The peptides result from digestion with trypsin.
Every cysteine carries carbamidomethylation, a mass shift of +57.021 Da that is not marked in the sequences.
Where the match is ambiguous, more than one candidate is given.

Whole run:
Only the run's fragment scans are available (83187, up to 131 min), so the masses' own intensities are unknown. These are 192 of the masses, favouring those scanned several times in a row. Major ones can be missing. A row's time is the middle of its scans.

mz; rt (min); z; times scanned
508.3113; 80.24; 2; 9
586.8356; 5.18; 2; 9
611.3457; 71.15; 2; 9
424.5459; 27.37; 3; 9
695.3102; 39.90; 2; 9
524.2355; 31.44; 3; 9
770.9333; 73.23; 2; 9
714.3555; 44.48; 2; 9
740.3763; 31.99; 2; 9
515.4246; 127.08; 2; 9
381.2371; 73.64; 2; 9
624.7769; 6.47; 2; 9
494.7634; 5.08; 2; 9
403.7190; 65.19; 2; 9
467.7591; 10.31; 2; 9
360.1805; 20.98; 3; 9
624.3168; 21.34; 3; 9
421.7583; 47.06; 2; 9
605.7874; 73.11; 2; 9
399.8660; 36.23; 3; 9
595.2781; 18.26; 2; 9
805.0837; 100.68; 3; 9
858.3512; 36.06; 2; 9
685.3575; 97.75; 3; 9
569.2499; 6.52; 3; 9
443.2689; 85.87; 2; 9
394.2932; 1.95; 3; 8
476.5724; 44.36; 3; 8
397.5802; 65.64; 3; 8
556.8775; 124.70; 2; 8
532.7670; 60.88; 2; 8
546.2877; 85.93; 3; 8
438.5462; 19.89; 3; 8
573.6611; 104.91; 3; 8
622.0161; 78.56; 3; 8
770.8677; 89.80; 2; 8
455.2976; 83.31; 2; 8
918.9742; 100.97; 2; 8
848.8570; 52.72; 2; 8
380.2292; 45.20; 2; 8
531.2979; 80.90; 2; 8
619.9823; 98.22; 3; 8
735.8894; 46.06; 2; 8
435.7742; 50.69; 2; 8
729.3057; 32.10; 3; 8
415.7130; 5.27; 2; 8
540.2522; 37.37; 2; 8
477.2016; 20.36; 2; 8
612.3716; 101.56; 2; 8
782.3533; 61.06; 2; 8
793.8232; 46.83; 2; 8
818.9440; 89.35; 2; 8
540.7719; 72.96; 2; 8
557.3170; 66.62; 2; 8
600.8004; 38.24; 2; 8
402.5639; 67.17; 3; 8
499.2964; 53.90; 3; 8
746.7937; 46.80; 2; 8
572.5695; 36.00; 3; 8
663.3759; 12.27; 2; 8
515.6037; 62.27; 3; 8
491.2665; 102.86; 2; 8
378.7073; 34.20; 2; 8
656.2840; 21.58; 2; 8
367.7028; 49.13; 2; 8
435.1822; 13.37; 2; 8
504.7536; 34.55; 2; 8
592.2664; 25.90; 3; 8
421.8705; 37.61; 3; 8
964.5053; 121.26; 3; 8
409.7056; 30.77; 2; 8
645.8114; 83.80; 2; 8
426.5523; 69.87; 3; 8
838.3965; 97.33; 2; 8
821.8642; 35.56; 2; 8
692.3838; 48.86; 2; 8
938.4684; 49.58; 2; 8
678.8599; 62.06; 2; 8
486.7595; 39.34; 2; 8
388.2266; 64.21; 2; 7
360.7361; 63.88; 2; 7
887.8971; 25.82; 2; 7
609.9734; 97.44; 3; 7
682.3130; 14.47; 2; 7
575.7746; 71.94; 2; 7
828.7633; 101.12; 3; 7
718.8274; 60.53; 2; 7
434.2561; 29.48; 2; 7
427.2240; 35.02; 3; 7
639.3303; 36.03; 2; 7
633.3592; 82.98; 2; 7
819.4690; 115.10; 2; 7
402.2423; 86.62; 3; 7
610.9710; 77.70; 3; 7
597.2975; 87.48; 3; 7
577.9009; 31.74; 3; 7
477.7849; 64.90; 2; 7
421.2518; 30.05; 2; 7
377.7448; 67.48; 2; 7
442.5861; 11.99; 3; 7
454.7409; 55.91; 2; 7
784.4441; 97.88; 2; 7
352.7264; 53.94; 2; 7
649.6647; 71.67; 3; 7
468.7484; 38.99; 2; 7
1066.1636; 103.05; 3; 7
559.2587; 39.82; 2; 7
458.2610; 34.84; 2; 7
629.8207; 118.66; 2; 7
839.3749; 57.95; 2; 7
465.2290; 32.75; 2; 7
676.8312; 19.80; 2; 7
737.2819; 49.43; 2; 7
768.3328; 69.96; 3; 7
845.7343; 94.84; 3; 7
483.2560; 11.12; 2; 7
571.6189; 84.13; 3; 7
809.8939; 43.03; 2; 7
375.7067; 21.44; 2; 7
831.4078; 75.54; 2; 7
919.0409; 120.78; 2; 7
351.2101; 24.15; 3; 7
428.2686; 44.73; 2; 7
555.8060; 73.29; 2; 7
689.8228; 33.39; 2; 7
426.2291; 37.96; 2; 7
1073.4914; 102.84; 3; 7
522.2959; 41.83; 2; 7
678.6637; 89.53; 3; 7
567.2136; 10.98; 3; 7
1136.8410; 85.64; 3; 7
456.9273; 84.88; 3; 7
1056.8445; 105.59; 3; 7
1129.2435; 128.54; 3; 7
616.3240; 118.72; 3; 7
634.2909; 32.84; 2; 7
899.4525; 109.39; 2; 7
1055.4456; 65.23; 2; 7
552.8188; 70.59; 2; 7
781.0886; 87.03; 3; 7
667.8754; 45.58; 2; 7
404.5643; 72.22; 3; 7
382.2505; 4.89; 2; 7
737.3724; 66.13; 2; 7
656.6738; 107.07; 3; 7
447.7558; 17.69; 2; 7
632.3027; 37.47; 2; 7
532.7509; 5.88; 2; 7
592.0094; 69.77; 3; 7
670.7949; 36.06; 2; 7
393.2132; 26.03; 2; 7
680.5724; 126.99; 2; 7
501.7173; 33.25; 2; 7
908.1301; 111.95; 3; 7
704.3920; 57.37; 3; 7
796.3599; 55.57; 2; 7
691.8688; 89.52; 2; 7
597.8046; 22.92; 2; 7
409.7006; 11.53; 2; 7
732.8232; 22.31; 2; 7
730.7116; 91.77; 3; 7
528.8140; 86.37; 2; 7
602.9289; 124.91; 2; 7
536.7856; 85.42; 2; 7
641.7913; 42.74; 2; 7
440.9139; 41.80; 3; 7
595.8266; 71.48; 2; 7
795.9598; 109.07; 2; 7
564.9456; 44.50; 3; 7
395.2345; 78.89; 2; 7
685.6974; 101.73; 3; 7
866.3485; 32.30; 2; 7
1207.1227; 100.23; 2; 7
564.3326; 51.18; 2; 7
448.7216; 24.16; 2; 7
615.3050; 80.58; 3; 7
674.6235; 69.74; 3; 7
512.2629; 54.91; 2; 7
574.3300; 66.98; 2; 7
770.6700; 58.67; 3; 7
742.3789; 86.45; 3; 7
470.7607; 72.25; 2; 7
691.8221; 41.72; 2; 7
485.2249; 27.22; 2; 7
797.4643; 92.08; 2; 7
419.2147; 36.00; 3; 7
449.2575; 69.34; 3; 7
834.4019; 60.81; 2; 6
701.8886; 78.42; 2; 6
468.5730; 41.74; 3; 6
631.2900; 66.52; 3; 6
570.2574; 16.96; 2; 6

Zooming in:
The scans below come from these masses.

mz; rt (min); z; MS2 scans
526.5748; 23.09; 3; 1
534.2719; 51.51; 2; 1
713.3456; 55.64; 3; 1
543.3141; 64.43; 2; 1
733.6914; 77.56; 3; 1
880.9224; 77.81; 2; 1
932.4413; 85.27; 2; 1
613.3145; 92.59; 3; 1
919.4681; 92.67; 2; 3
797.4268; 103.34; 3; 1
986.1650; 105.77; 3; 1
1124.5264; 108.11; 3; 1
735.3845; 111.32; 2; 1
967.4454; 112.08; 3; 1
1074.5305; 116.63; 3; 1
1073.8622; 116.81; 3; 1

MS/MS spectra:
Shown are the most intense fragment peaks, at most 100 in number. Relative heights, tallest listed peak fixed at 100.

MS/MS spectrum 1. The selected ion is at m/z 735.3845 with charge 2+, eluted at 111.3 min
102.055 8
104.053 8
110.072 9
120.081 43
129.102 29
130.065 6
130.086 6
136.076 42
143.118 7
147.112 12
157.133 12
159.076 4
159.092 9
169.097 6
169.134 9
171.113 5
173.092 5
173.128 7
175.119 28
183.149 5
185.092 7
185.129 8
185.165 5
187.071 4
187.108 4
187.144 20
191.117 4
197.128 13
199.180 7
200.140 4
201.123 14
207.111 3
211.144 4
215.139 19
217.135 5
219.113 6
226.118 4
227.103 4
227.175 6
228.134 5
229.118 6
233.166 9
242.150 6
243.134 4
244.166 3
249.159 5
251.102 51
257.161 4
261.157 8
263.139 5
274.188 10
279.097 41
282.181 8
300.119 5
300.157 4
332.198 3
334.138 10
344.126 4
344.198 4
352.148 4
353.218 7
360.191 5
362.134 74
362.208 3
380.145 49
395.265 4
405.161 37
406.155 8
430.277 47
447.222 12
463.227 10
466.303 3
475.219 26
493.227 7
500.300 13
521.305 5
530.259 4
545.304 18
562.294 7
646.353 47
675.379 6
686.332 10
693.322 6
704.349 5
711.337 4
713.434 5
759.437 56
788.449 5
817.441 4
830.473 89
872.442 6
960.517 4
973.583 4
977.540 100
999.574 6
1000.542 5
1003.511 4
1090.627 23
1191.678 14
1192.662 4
Assigned peaks:
- Imm-F, 120.081
- Imm-Y, 136.076
- internal AL-CO, 157.133
- y1+, 175.119
- internal AL, 185.129
- internal TL-CO, 187.144
- internal FA-CO, 191.117
- internal TL-H2O, 197.128
- internal TL, 215.139
- internal FA, 219.113
- internal LF-CO, 233.166
- a2+, 251.102
- y2-NH3+, 257.161
- internal LF, 261.157
- y2+, 274.188
- b2+, 279.097
- internal LFA, 332.198
- internal TLF-H2O, 344.198
- a3+, 352.148
- b3-H2O+, 362.134
- internal TLF, 362.208
- b3+, 380.145
- y4+, 430.277
- b4-H2O+, 475.219
- b4+, 493.227
- y5+, 545.304
- y6+, 646.353
- b6-H2O+, 693.322
- b6+, 711.337
- y7+, 759.437
- y8+, 830.473
- y9-NH3+, 960.517
- y9+, 977.540
- y10+, 1090.627
- y11+, 1191.678
Top hit: DYTLFALTDGVVR, probability 99%

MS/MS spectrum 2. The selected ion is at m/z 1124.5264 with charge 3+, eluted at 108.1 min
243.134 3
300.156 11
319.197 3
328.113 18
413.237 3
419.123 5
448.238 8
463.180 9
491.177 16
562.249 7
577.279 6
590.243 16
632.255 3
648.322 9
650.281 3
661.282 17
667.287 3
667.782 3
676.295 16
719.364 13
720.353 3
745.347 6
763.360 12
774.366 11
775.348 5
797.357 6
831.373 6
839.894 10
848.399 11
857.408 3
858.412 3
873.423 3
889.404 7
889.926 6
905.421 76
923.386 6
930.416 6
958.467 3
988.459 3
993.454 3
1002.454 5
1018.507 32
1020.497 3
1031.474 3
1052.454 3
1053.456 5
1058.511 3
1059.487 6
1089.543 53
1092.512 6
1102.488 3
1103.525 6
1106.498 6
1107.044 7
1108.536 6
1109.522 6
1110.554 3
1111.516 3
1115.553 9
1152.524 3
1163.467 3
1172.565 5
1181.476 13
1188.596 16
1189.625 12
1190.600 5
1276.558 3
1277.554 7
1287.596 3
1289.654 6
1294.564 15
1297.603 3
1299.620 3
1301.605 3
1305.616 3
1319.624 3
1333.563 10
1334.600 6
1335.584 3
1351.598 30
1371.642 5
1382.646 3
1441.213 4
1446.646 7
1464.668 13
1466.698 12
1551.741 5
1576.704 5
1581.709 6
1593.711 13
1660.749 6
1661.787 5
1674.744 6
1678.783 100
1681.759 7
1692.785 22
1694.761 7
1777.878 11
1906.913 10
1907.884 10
Assigned peaks:
- internal EL, 243.134
- internal ELG, 300.156
- y3+, 319.197
- internal PDD, 328.113
- internal ELGI, 413.237
- internal CEE, 419.123
- y4+, 448.238
- internal PDDY, 491.177
- y5+, 577.279
- internal PDDYV, 590.243
- y6+, 648.322
- b5+, 650.281
- internal PDDYVA, 661.282
- b11-H2O++, 667.287
- b11-NH3++, 667.782
- b11++, 676.295
- y7+, 719.364
- b6-H2O+, 745.347
- b6+, 763.360
- b13++, 797.357
- y8-NH3+, 831.373
- y16++, 839.894
- y8+, 848.399
- y9+, 905.421
- b7+, 923.386
- y10+, 1018.507
- b8+, 1052.454
- b8+ M+1, 1053.456
- y11+, 1089.543
- b9-H2O+, 1163.467
- b9+, 1181.476
- y12+, 1188.596
- b10-H2O+, 1276.558
- b10-NH3+, 1277.554
- b10+, 1294.564
- b11-H2O+, 1333.563
- b11+, 1351.598
- b12-H2O+, 1446.646
- b12+, 1464.668
- y14+, 1466.698
- b13-NH3+, 1576.704
- y15+, 1581.709
- b13+, 1593.711
- y16-H2O+, 1660.749
- b14-H2O+, 1674.744
- y16+, 1678.783
- b14+, 1692.785
- y17+, 1777.878
- y18+, 1906.913
Top hit: EYNKDICEELGIEVPDDYVAIGEAAEETAK at M+1, probability 99%

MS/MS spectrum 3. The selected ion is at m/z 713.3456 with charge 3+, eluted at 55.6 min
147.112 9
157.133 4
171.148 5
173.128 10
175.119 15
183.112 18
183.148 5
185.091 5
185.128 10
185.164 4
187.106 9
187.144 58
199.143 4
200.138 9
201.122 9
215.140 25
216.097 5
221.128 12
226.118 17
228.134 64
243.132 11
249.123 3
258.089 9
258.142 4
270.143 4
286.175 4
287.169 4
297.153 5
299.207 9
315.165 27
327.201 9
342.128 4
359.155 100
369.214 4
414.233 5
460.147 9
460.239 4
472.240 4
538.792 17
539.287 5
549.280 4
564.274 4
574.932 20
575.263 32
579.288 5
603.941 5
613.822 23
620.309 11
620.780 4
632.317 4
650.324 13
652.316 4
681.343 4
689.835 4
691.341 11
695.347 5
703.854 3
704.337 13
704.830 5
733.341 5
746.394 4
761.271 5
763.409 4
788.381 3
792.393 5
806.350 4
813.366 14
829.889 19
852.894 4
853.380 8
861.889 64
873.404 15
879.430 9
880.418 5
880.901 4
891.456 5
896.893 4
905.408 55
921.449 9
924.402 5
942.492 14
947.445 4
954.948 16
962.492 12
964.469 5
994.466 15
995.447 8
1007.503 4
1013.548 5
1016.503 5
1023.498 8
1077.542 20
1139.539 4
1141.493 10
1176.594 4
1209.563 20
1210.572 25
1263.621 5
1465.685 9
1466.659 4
Assigned peaks:
- y1+, 175.119
- a3+, 200.138
- b3+, 228.134
- internal VVS, 286.175
- a4+, 299.207
- b4+, 327.201
- b5+, 414.233
- internal PCSD, 460.147
- y4+, 579.288
- y11++, 632.317
- y5+, 650.324
- y12++, 689.835
- parent-CH4SO+++, 691.341
- y13++, 733.341
- y6-NH3+, 746.394
- y6+, 763.409
- y14++, 813.366
- y15-CH4SO++, 829.889
- y15-H2O++, 852.894
- y15-NH3++, 853.380
- y15++, 861.889
- y16-CH4SO++, 873.404
- y7+, 891.456
- y16-NH3++, 896.893
- y16++, 905.408
- y17++, 954.948
- y8+, 962.492
- y9+, 1077.542
- y10+, 1176.594
- y11+, 1263.621
- y13+, 1465.685
Top hit: GAVVSPCSDSVDAQLAKM[+15.9949]ER at M+2, probability 99%

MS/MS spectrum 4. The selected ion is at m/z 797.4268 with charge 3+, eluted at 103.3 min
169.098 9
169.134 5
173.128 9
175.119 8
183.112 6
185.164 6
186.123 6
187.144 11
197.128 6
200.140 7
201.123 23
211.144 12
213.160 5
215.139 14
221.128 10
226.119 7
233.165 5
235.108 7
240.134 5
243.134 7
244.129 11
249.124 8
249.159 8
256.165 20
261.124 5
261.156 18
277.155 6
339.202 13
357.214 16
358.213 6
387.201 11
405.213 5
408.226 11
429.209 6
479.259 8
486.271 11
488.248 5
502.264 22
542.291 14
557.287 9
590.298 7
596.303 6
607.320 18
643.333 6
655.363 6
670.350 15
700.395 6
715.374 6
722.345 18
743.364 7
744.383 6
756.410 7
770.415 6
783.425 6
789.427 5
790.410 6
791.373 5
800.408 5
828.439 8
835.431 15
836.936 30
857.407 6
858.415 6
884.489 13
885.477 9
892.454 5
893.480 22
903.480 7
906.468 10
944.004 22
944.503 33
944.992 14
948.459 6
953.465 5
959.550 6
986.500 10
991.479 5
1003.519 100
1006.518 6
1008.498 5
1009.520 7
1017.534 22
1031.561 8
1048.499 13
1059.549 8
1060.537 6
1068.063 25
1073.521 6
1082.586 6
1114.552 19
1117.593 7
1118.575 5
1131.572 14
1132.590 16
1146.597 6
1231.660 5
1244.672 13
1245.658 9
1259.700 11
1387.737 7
Assigned peaks:
- internal PA, 169.098
- internal VT-CO, 173.128
- internal VT-H2O, 183.112
- internal TI-CO, 187.144
- internal TI-H2O, 197.128
- internal VT, 201.123
- internal TI, 215.139
- internal TF-CO, 221.128
- internal QP, 226.119
- y4++, 240.134
- y2-NH3+, 244.129
- internal TF, 249.124
- b3+, 256.165
- y2+, 261.156
- b4-H2O+, 339.202
- b4+, 357.214
- y3+, 408.226
- internal GQDK, 429.209
- y4+, 479.259
- b5-H2O+, 486.271
- y9++, 502.264
- y10-H2O++, 557.287
- y5-NH3+, 590.298
- internal PALDQA, 596.303
- y5+, 607.320
- b7-H2O+, 700.395
- y6+, 722.345
- y7+, 835.431
- y15++, 836.936
- b9-H2O+, 885.477
- y16++, 893.480
- y8+, 906.468
- y17++, 944.004
- y17++ M+1, 944.503
- y9-NH3+, 986.500
- y9+, 1003.519
- y18++, 1017.534
- y19-NH3++, 1059.549
- y19++, 1068.063
- y10-NH3+, 1114.552
- y20++, 1117.593
- y10+, 1131.572
- y11+, 1244.672
- b12+, 1259.700
Top hit: GVVTFTIGQDKIQPALDQAFNK, probability 99%

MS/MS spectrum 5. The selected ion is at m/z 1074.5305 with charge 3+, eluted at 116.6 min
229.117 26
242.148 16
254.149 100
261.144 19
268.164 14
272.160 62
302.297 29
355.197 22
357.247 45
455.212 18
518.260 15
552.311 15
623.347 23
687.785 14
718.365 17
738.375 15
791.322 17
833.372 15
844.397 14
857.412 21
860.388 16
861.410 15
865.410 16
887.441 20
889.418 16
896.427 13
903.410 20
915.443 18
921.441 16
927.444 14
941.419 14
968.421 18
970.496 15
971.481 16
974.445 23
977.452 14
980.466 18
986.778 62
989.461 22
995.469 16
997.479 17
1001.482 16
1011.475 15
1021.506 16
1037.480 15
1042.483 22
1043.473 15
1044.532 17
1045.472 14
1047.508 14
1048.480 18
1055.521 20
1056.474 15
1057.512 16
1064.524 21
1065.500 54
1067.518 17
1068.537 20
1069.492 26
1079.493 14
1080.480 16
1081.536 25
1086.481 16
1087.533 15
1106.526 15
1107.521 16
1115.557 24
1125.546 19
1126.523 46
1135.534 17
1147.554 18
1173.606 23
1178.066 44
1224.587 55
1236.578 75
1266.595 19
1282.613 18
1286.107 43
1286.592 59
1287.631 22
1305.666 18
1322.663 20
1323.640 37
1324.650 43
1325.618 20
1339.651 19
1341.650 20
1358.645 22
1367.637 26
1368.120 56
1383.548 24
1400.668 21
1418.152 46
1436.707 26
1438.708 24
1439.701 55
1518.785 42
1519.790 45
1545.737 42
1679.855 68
Assigned peaks:
- b3-H2O+, 254.149
- b3+, 272.160
- y5+, 552.311
- y6+, 623.347
- y7+, 738.375
- b9+, 980.466
- y10-NH3+, 1064.524
- y10+, 1081.536
- y22++, 1178.066
- y24++, 1286.107
- y12+, 1323.640
- y12+ M+1, 1324.650
- y25-H2O++, 1358.645
- y25++, 1367.637
- y26++, 1418.152
- y14-NH3+, 1518.785
- y14-NH3+ M+1, 1519.790
- y16+, 1679.855
Top hit: LSAITYTDDMMANIGSVLNQTLEDAGGKYK at M+2, probability 90%

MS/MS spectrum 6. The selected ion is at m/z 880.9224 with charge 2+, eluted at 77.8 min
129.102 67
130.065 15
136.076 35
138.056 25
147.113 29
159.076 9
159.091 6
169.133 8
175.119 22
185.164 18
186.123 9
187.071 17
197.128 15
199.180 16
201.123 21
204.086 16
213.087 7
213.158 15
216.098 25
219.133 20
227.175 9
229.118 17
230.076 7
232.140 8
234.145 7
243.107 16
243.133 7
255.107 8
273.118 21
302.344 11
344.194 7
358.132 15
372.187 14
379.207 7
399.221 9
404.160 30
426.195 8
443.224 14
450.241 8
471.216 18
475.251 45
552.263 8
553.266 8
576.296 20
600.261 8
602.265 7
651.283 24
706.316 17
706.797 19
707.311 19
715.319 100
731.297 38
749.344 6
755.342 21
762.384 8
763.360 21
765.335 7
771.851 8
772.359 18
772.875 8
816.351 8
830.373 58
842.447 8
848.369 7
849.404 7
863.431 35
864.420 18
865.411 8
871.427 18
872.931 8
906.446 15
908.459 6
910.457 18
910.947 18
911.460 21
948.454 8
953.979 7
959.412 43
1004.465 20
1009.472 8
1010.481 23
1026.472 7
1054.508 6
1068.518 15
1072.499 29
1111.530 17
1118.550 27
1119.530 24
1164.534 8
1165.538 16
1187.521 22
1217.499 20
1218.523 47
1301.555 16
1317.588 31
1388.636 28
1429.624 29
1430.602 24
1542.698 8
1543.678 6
Assigned peaks:
- y2-H2O+, 201.123
- y2+, 219.133
- internal DNQ, 358.132
- b3+, 404.160
- internal LDNQ, 471.216
- b5+, 602.265
- b11++, 651.283
- b12-H2O++, 706.316
- b12-NH3++, 706.797
- b12++, 715.319
- b6+, 731.297
- b13-NH3++, 763.360
- b13++, 771.851
- b7+, 830.373
- b8+, 959.412
- b9-H2O+, 1054.508
- b9+, 1072.499
- b10+, 1187.521
- b11+, 1301.555
- b12+, 1429.624
- b13+, 1542.698
Top hit: KCDPTEVELDNQIVT, probability 99%

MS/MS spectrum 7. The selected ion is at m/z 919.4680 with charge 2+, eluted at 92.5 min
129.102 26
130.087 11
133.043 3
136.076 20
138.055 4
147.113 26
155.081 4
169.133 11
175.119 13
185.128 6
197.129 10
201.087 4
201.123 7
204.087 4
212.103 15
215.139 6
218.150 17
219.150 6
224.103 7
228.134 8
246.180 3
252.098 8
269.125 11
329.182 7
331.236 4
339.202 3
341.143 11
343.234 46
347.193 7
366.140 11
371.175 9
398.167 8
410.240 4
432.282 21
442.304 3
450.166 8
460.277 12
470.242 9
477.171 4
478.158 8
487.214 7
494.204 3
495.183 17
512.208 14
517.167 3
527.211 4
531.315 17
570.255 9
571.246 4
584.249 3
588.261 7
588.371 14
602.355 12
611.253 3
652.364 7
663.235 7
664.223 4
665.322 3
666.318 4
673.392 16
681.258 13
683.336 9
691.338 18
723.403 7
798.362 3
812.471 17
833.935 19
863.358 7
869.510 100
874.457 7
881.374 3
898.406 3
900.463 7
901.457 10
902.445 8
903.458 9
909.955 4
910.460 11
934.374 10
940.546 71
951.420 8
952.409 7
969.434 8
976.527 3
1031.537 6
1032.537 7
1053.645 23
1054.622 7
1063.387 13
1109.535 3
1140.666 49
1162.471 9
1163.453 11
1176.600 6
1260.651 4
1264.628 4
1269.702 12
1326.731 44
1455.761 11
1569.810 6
Assigned peaks:
- y1-H2O+, 129.102
- y1-NH3+, 130.087
- y1+, 147.113
- internal GP, 155.081
- internal PV-CO, 169.133
- internal LA, 185.128
- internal PV, 197.129
- internal EA, 201.087
- y2-NH3+, 201.123
- internal PN, 212.103
- y2+, 218.150
- b3-NH3+, 252.098
- b3+, 269.125
- y3-H2O+, 329.182
- internal APVA, 339.202
- internal PNE, 341.143
- y3+, 347.193
- b4-NH3+, 366.140
- internal GPNE, 398.167
- internal PVAAA, 410.240
- y4+, 460.277
- b5-H2O+, 494.204
- b5-NH3+, 495.183
- b5+, 512.208
- internal PNEGE, 527.211
- y5+, 531.315
- y6+, 602.355
- y7+, 673.392
- b7-NH3+, 681.258
- y17++, 833.935
- y9+, 869.510
- b9-NH3+, 881.374
- parent-H2O++, 910.460
- y10+, 940.546
- b10-H2O+, 951.420
- b10-NH3+, 952.409
- b10+, 969.434
- y11+, 1053.645
- y12+, 1140.666
- y13+, 1269.702
- y14+, 1326.731
- y15+, 1455.761
- y16+, 1569.810
Top hit: NGPNEGESLAPVAAALEAK, probability 99%

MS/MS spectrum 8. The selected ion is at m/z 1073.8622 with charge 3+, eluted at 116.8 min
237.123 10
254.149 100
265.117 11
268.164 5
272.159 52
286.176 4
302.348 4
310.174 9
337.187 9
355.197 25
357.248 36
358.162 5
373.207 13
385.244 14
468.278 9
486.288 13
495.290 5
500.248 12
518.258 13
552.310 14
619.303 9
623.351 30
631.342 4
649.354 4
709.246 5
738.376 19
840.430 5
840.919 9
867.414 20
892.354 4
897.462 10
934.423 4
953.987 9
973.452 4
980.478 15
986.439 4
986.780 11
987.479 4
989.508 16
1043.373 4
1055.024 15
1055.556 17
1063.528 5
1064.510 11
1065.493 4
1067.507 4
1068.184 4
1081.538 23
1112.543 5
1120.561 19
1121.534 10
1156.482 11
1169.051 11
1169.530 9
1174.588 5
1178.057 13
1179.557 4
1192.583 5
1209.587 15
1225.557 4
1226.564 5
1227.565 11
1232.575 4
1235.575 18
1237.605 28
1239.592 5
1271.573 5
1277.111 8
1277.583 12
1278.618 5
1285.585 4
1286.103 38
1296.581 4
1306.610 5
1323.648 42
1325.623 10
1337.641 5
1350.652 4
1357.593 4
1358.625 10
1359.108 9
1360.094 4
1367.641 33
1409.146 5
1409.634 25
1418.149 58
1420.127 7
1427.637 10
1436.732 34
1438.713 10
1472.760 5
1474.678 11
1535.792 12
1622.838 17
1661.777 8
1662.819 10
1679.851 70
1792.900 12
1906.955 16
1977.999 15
Assigned peaks:
- internal TY-CO, 237.123
- b3-H2O+, 254.149
- internal TY, 265.117
- internal AIT-H2O, 268.164
- b3+, 272.159
- internal AIT, 286.176
- y2+, 310.174
- a4+, 357.248
- internal SAIT, 373.207
- b4+, 385.244
- b5-H2O+, 468.278
- b5+, 486.288
- y4+, 495.290
- y5+, 552.310
- y6+, 623.351
- b6-H2O+, 631.342
- b6+, 649.354
- y7+, 738.376
- y16++, 840.430
- y8+, 867.414
- y18++, 953.987
- y19++, 989.508
- y20++, 1055.024
- y10-H2O+, 1063.528
- y10-NH3+, 1064.510
- parent-NH3+++, 1068.184
- y10+, 1081.538
- y21++, 1120.561
- y22-H2O++, 1169.051
- y22-NH3++, 1169.530
- y22++, 1178.057
- y11-NH3+, 1192.583
- y11+, 1209.587
- y23-H2O++, 1226.564
- y23++, 1235.575
- y24-H2O++, 1277.111
- y24-NH3++, 1277.583
- y24++, 1286.103
- y12-NH3+, 1306.610
- y12+, 1323.648
- y25-H2O++, 1358.625
- y25-NH3++, 1359.108
- y25++, 1367.641
- y26-H2O++, 1409.146
- y26-NH3++, 1409.634
- y26++, 1418.149
- b13+, 1427.637
- y13+, 1436.732
- y27++, 1474.678
- y14+, 1535.792
- y15+, 1622.838
- y16-NH3+, 1662.819
- y16+, 1679.851
- y17+, 1792.900
- y18+, 1906.955
- y19+, 1977.999
Top hit: LSAITYTDDMMANIGSVLNQTLEDAGGKYK, probability 99%

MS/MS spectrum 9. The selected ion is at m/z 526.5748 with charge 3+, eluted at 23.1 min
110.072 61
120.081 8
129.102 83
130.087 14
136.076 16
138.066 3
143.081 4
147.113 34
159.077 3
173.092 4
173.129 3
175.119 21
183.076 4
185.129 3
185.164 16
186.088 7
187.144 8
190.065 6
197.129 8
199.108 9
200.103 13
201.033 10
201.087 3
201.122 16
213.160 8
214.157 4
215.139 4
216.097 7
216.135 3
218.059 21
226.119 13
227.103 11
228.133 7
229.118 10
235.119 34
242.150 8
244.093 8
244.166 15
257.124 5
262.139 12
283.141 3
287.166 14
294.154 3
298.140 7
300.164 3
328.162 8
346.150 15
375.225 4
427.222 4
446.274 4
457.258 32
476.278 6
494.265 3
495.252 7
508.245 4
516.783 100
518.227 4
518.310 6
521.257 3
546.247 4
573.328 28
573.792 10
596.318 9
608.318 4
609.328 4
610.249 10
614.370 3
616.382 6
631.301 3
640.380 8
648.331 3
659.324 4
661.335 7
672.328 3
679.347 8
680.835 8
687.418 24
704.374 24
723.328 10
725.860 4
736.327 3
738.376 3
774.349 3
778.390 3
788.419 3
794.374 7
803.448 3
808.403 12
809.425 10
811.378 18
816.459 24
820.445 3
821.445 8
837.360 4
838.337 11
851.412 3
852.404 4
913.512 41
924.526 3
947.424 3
Assigned peaks:
- y1-H2O+, 129.102
- y1-NH3+, 130.087
- y1+, 147.113
- a2+, 190.065
- b2+, 218.059
- y2+, 262.139
- y5++, 287.166
- y3+, 375.225
- y4+, 476.278
- y5+, 573.328
- y10++, 573.792
- y11++, 631.301
- y12-NH3++, 672.328
- y12++, 680.835
- y7+, 788.419
Top hit: GCVDKDDTNPTIDK, probability 99%

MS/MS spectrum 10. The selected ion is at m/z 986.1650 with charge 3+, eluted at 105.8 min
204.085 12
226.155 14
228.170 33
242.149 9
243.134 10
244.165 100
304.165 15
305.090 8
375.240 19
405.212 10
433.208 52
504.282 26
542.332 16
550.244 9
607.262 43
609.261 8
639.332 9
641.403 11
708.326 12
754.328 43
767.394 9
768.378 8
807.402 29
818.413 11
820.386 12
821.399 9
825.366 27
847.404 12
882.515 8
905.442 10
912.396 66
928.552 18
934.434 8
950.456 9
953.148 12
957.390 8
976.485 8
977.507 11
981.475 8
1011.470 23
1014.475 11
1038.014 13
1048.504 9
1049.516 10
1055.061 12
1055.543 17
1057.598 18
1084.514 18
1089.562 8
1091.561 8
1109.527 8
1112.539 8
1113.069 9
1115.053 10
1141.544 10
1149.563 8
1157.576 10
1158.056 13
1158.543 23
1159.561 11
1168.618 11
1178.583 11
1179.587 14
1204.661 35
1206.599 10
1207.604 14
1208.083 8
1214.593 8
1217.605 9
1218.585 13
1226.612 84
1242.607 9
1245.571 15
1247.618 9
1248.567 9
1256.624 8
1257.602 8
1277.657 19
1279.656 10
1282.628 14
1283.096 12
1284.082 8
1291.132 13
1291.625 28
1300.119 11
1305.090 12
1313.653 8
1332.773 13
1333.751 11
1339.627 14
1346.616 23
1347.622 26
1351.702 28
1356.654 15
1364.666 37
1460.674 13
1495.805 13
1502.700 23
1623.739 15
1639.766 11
Assigned peaks:
- y2-H2O+, 226.155
- b2+, 228.170
- internal GAI, 242.149
- y2+, 244.165
- b3+, 375.240
- internal KFE, 405.212
- b4+, 504.282
- y6+, 542.332
- y7+, 641.403
- b7+, 847.404
- y10+, 928.552
- b17++, 1014.475
- y20++, 1055.061
- y11+, 1057.598
- y21++, 1112.539
- b20++, 1158.056
- y12+, 1204.661
- b21++, 1207.604
- y23-H2O++, 1217.605
- y23++, 1226.612
- y24-NH3++, 1282.628
- y24++, 1291.132
- b24-NH3++, 1291.625
- b24++, 1300.119
- y13+, 1332.773
- b25++, 1356.654
- y25++, 1364.666
- b13+, 1460.674
- y14+, 1495.805
- b14+, 1623.739
Top hit: VKFEPMDANGEELYKFESTVVGGAIPK at M+1, probability 99%

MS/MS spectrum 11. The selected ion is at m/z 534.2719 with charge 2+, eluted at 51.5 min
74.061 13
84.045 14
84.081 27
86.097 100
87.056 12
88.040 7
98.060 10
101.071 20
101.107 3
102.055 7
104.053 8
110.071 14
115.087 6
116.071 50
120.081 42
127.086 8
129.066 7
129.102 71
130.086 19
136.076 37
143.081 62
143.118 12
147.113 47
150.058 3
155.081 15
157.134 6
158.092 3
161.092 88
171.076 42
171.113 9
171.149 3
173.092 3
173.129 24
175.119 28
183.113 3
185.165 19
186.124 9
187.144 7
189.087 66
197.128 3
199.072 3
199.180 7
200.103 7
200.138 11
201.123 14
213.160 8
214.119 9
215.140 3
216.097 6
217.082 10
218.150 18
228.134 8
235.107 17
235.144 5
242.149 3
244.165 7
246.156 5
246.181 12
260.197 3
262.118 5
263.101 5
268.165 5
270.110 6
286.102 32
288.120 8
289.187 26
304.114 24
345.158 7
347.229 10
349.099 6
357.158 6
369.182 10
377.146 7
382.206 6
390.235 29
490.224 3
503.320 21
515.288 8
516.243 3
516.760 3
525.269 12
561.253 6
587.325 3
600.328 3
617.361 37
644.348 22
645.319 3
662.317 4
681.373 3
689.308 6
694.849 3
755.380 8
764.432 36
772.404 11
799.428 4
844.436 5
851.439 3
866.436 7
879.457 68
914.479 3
Assigned peaks:
- Imm-T, 74.061
- Imm-K-NH3, 84.081
- Imm-L/I, 86.097
- Imm-N, 87.056
- Imm-D, 88.040
- Imm-K, 101.107
- internal AA-CO, 115.087
- Imm-F, 120.081
- y1-H2O+, 129.102
- y1-NH3+, 130.086
- internal AA, 143.081
- y1+, 147.113
- internal TA-H2O, 155.081
- a2+, 161.092
- b2-H2O+, 171.076
- internal TA, 173.092
- internal LT-CO, 187.144
- b2+, 189.087
- internal LT-H2O, 197.128
- internal TD-H2O, 199.072
- y2-H2O+, 200.138
- y2-NH3+, 201.123
- internal LT, 215.140
- internal TD, 217.082
- y2+, 218.150
- internal NL, 228.134
- internal DF-CO, 235.107
- internal FN, 262.118
- internal DF, 263.101
- b3-H2O+, 286.102
- y3+, 289.187
- b3+, 304.114
- internal DFN, 377.146
- y4+, 390.235
- y5+, 503.320
- parent-H2O++, 525.269
- y6+, 617.361
- y7+, 764.432
- y8+, 879.457
Top hit: STDFNLTAAK, probability 99%
Further peaks fit a co-eluting peptide: MGCVIQAAQGQNVAR, charge 3, m/z 534.93; its peaks: y1+ 175.119, y2+ 246.156, b3+ 349.099, b5+ 561.253, y5+ 587.325, y6+ 644.348, b6+ 689.308, y7+ 772.404, y9+ 914.479

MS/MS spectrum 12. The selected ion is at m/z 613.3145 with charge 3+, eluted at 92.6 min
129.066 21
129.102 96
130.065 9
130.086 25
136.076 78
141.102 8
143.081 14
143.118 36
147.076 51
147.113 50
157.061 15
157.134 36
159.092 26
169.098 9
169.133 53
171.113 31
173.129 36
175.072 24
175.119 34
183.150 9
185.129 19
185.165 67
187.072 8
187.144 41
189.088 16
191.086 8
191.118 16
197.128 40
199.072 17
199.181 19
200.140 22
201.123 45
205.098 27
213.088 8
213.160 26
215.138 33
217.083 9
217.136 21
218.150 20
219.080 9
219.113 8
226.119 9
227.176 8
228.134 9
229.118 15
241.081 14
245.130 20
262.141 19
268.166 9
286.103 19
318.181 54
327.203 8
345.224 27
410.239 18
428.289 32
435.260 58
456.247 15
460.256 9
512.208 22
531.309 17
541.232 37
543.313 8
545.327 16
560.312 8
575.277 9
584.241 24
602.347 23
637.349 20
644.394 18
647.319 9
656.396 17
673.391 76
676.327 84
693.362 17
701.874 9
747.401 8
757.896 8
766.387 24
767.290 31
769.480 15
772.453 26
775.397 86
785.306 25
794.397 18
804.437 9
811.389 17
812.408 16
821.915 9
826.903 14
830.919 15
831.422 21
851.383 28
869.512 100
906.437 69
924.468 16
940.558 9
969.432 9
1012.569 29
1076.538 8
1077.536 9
The same neutral mass as scan 7, at another charge and at about the same time. Recurring here: that scan's b10+, y1+, y2+, y5+, y6+, y7+, y9+ and y10+.
Assigned peaks:
- y1-H2O+, 129.102
- y1-NH3+, 130.086
- y1+, 147.113
- y2-H2O+, 200.140
- y2-NH3+, 201.123
- y2+, 218.150
- internal APV, 268.166
- internal PVAAA, 410.239
- y9++, 435.260
- b5+, 512.208
- y5+, 531.309
- y6+, 602.347
- y7+, 673.391
- b8-H2O+, 767.290
- y8+, 772.453
- b8+, 785.306
- y9+, 869.512
- y10+, 940.558
- b10+, 969.432
Top hit: NGPNEGESLAPVAAALEAK, probability 99%
Further peaks fit a co-eluting peptide: LVNELLDPIAK, charge 2, m/z 612.86; its peaks: b2+ 213.160, b3+ 327.203, y4+ 428.289, b4+ 456.247, y5+ 543.313, y6+ 656.396, y7+ 769.480, y9+ 1012.569

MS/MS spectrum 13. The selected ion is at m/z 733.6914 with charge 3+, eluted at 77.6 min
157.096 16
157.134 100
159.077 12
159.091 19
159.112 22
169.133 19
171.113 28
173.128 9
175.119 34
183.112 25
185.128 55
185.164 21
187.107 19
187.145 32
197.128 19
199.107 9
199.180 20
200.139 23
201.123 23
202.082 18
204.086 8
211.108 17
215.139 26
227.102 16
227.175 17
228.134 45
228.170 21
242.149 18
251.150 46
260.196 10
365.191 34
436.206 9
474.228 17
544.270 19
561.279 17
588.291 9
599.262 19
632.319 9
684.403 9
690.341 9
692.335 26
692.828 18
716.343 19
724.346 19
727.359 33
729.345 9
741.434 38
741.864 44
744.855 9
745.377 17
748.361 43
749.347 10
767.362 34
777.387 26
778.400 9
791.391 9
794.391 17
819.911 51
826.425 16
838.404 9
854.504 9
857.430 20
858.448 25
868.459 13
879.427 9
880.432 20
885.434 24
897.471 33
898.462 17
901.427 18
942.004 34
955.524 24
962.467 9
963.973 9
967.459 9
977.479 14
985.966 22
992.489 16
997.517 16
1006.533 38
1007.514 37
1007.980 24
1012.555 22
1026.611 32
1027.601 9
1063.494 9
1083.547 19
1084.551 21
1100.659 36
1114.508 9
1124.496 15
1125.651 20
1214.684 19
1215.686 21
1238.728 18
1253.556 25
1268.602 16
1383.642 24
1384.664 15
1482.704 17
Assigned peaks: none made
Top hit: no confident match

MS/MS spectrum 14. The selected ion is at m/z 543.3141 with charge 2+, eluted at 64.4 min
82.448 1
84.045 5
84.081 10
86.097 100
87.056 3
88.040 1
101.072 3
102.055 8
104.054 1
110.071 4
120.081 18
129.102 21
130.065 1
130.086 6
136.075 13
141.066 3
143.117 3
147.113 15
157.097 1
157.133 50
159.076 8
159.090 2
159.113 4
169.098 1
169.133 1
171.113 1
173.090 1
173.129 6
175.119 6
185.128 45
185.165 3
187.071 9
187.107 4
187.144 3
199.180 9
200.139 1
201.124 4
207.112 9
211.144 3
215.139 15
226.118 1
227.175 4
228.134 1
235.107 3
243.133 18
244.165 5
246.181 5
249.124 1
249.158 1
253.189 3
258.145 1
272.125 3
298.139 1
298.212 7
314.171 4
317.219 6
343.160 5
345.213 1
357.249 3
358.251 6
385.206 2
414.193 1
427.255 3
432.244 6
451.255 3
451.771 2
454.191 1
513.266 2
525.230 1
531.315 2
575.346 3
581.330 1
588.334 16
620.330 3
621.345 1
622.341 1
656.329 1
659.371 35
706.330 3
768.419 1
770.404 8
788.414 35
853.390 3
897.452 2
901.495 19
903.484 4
Assigned peaks:
- Imm-E-H2O, 84.045
- Imm-K-NH3, 84.081
- Imm-L/I, 86.097
- Imm-D, 88.040
- Imm-E, 102.055
- y1-H2O+, 129.102
- y1-NH3+, 130.086
- internal AV-CO, 143.117
- y1+, 147.113
- internal GV, 157.097
- a2+, 157.133
- internal DA-CO, 159.076
- internal AV, 171.113
- b2+, 185.128
- internal DA, 187.071
- internal LI-CO, 199.180
- internal IE-CO, 215.139
- internal LI, 227.175
- internal AGV, 228.134
- internal IE, 243.133
- y2+, 246.181
- internal GVD, 272.125
- b3+, 298.212
- internal IEA, 314.171
- y3+, 317.219
- internal AGVD, 343.160
- internal VDAV, 385.206
- b4+, 427.255
- y4+, 432.244
- y9++, 451.255
- y5+, 531.315
- y6+, 588.334
- y7+, 659.371
- y8-H2O+, 770.404
- y8+, 788.414
- y9+, 901.495
Top hit: ALIEAGVDAVK, probability 99%

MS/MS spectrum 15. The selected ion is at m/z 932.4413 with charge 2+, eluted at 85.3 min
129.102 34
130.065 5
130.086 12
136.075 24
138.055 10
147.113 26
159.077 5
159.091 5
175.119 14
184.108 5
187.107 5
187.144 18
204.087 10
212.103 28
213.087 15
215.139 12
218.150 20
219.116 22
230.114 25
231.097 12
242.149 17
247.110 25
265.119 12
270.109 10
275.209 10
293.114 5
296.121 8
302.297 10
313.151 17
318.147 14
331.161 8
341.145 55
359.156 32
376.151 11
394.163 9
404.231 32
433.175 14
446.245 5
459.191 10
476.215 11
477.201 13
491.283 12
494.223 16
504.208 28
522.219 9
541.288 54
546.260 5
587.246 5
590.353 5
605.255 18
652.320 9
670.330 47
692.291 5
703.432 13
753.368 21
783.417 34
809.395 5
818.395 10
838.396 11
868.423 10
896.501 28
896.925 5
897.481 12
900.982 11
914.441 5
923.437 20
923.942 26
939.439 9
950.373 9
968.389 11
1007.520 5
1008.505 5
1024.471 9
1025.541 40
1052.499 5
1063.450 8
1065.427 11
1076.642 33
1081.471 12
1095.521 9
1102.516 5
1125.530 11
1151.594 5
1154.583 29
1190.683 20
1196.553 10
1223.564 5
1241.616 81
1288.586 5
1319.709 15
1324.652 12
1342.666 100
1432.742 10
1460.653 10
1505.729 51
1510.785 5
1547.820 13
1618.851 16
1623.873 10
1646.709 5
Assigned peaks:
- y1-H2O+, 129.102
- y1-NH3+, 130.086
- Imm-Y, 136.075
- y1+, 147.113
- internal GT, 159.077
- Imm-W, 159.091
- b3-H2O+, 212.103
- internal TE-H2O, 213.087
- y2+, 218.150
- b3+, 230.114
- internal TE, 231.097
- internal YT-H2O, 247.110
- internal YT, 265.119
- internal EY, 293.114
- a4+, 331.161
- b4-H2O+, 341.145
- b4+, 359.156
- internal TEY-H2O, 376.151
- internal TEY, 394.163
- y3+, 404.231
- a5+, 494.223
- b5-H2O+, 504.208
- b5+, 522.219
- y4+, 541.288
- b6-H2O+, 605.255
- y5-H2O+, 652.320
- y5+, 670.330
- b7-H2O+, 692.291
- y12++, 753.368
- y6+, 783.417
- y14++, 868.423
- y7+, 896.501
- y15++, 896.925
- parent-H2O++, 923.437
- parent-H2O++ M+1, 923.942
- b9-H2O+, 950.373
- b9+, 968.389
- y8-NH3+, 1008.505
- y8+, 1025.541
- b10-H2O+, 1063.450
- b10+, 1081.471
- y9+, 1154.583
- y10+, 1241.616
- y11-H2O+, 1324.652
- y11+, 1342.666
- b13+, 1460.653
- y12+, 1505.729
Top hit: AGTEYTSEELIEHWAK, probability 99%

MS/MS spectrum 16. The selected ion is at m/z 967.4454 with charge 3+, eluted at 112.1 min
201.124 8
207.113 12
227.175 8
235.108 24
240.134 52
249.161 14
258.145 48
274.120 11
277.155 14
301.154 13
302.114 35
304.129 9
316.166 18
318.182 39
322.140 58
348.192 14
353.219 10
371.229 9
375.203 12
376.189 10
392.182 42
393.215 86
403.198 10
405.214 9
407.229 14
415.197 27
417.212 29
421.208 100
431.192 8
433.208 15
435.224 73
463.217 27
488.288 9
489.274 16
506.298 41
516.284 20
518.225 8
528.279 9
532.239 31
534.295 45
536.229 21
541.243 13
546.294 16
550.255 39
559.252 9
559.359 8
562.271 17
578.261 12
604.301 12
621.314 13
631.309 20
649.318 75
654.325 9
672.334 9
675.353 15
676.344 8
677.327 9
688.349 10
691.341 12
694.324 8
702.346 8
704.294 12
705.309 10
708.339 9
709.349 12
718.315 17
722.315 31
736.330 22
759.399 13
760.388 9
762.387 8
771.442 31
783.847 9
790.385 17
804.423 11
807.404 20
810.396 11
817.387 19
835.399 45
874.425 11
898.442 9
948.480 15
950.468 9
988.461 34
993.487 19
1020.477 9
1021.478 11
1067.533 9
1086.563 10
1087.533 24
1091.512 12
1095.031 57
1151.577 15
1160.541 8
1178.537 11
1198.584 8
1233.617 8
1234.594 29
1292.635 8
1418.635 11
Assigned peaks:
- y6+, 688.349
- y7+, 759.399
- b14++, 783.847
- y8+, 874.425
- y9+, 988.461
- b9+, 1020.477
- b9+ M+1, 1021.478
- y10+, 1087.533
- b10+, 1091.512
- b11-H2O+, 1160.541
- b11+, 1178.537
- y22-H2O++, 1233.617
- y11+, 1234.594
Top hit: NGDEFSKELASLCDVFVNDAFGTAHR at M+1, probability 90%

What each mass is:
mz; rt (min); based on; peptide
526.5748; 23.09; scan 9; GCVDKDDTNPTIDK
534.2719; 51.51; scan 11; STDFNLTAAK
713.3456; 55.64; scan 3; GAVVSPCSDSVDAQLAKM[+15.9949]ER at M+2
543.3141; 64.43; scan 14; ALIEAGVDAVK
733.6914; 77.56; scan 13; no label
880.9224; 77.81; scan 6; KCDPTEVELDNQIVT
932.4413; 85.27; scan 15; AGTEYTSEELIEHWAK
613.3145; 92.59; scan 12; NGPNEGESLAPVAAALEAK
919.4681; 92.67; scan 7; NGPNEGESLAPVAAALEAK
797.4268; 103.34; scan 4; GVVTFTIGQDKIQPALDQAFNK
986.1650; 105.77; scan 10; VKFEPMDANGEELYKFESTVVGGAIPK at M+1
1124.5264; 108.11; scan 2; EYNKDICEELGIEVPDDYVAIGEAAEETAK at M+1
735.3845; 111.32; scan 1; DYTLFALTDGVVR
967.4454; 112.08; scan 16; NGDEFSKELASLCDVFVNDAFGTAHR at M+1
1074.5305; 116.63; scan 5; LSAITYTDDMMANIGSVLNQTLEDAGGKYK at M+2
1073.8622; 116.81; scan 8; LSAITYTDDMMANIGSVLNQTLEDAGGKYK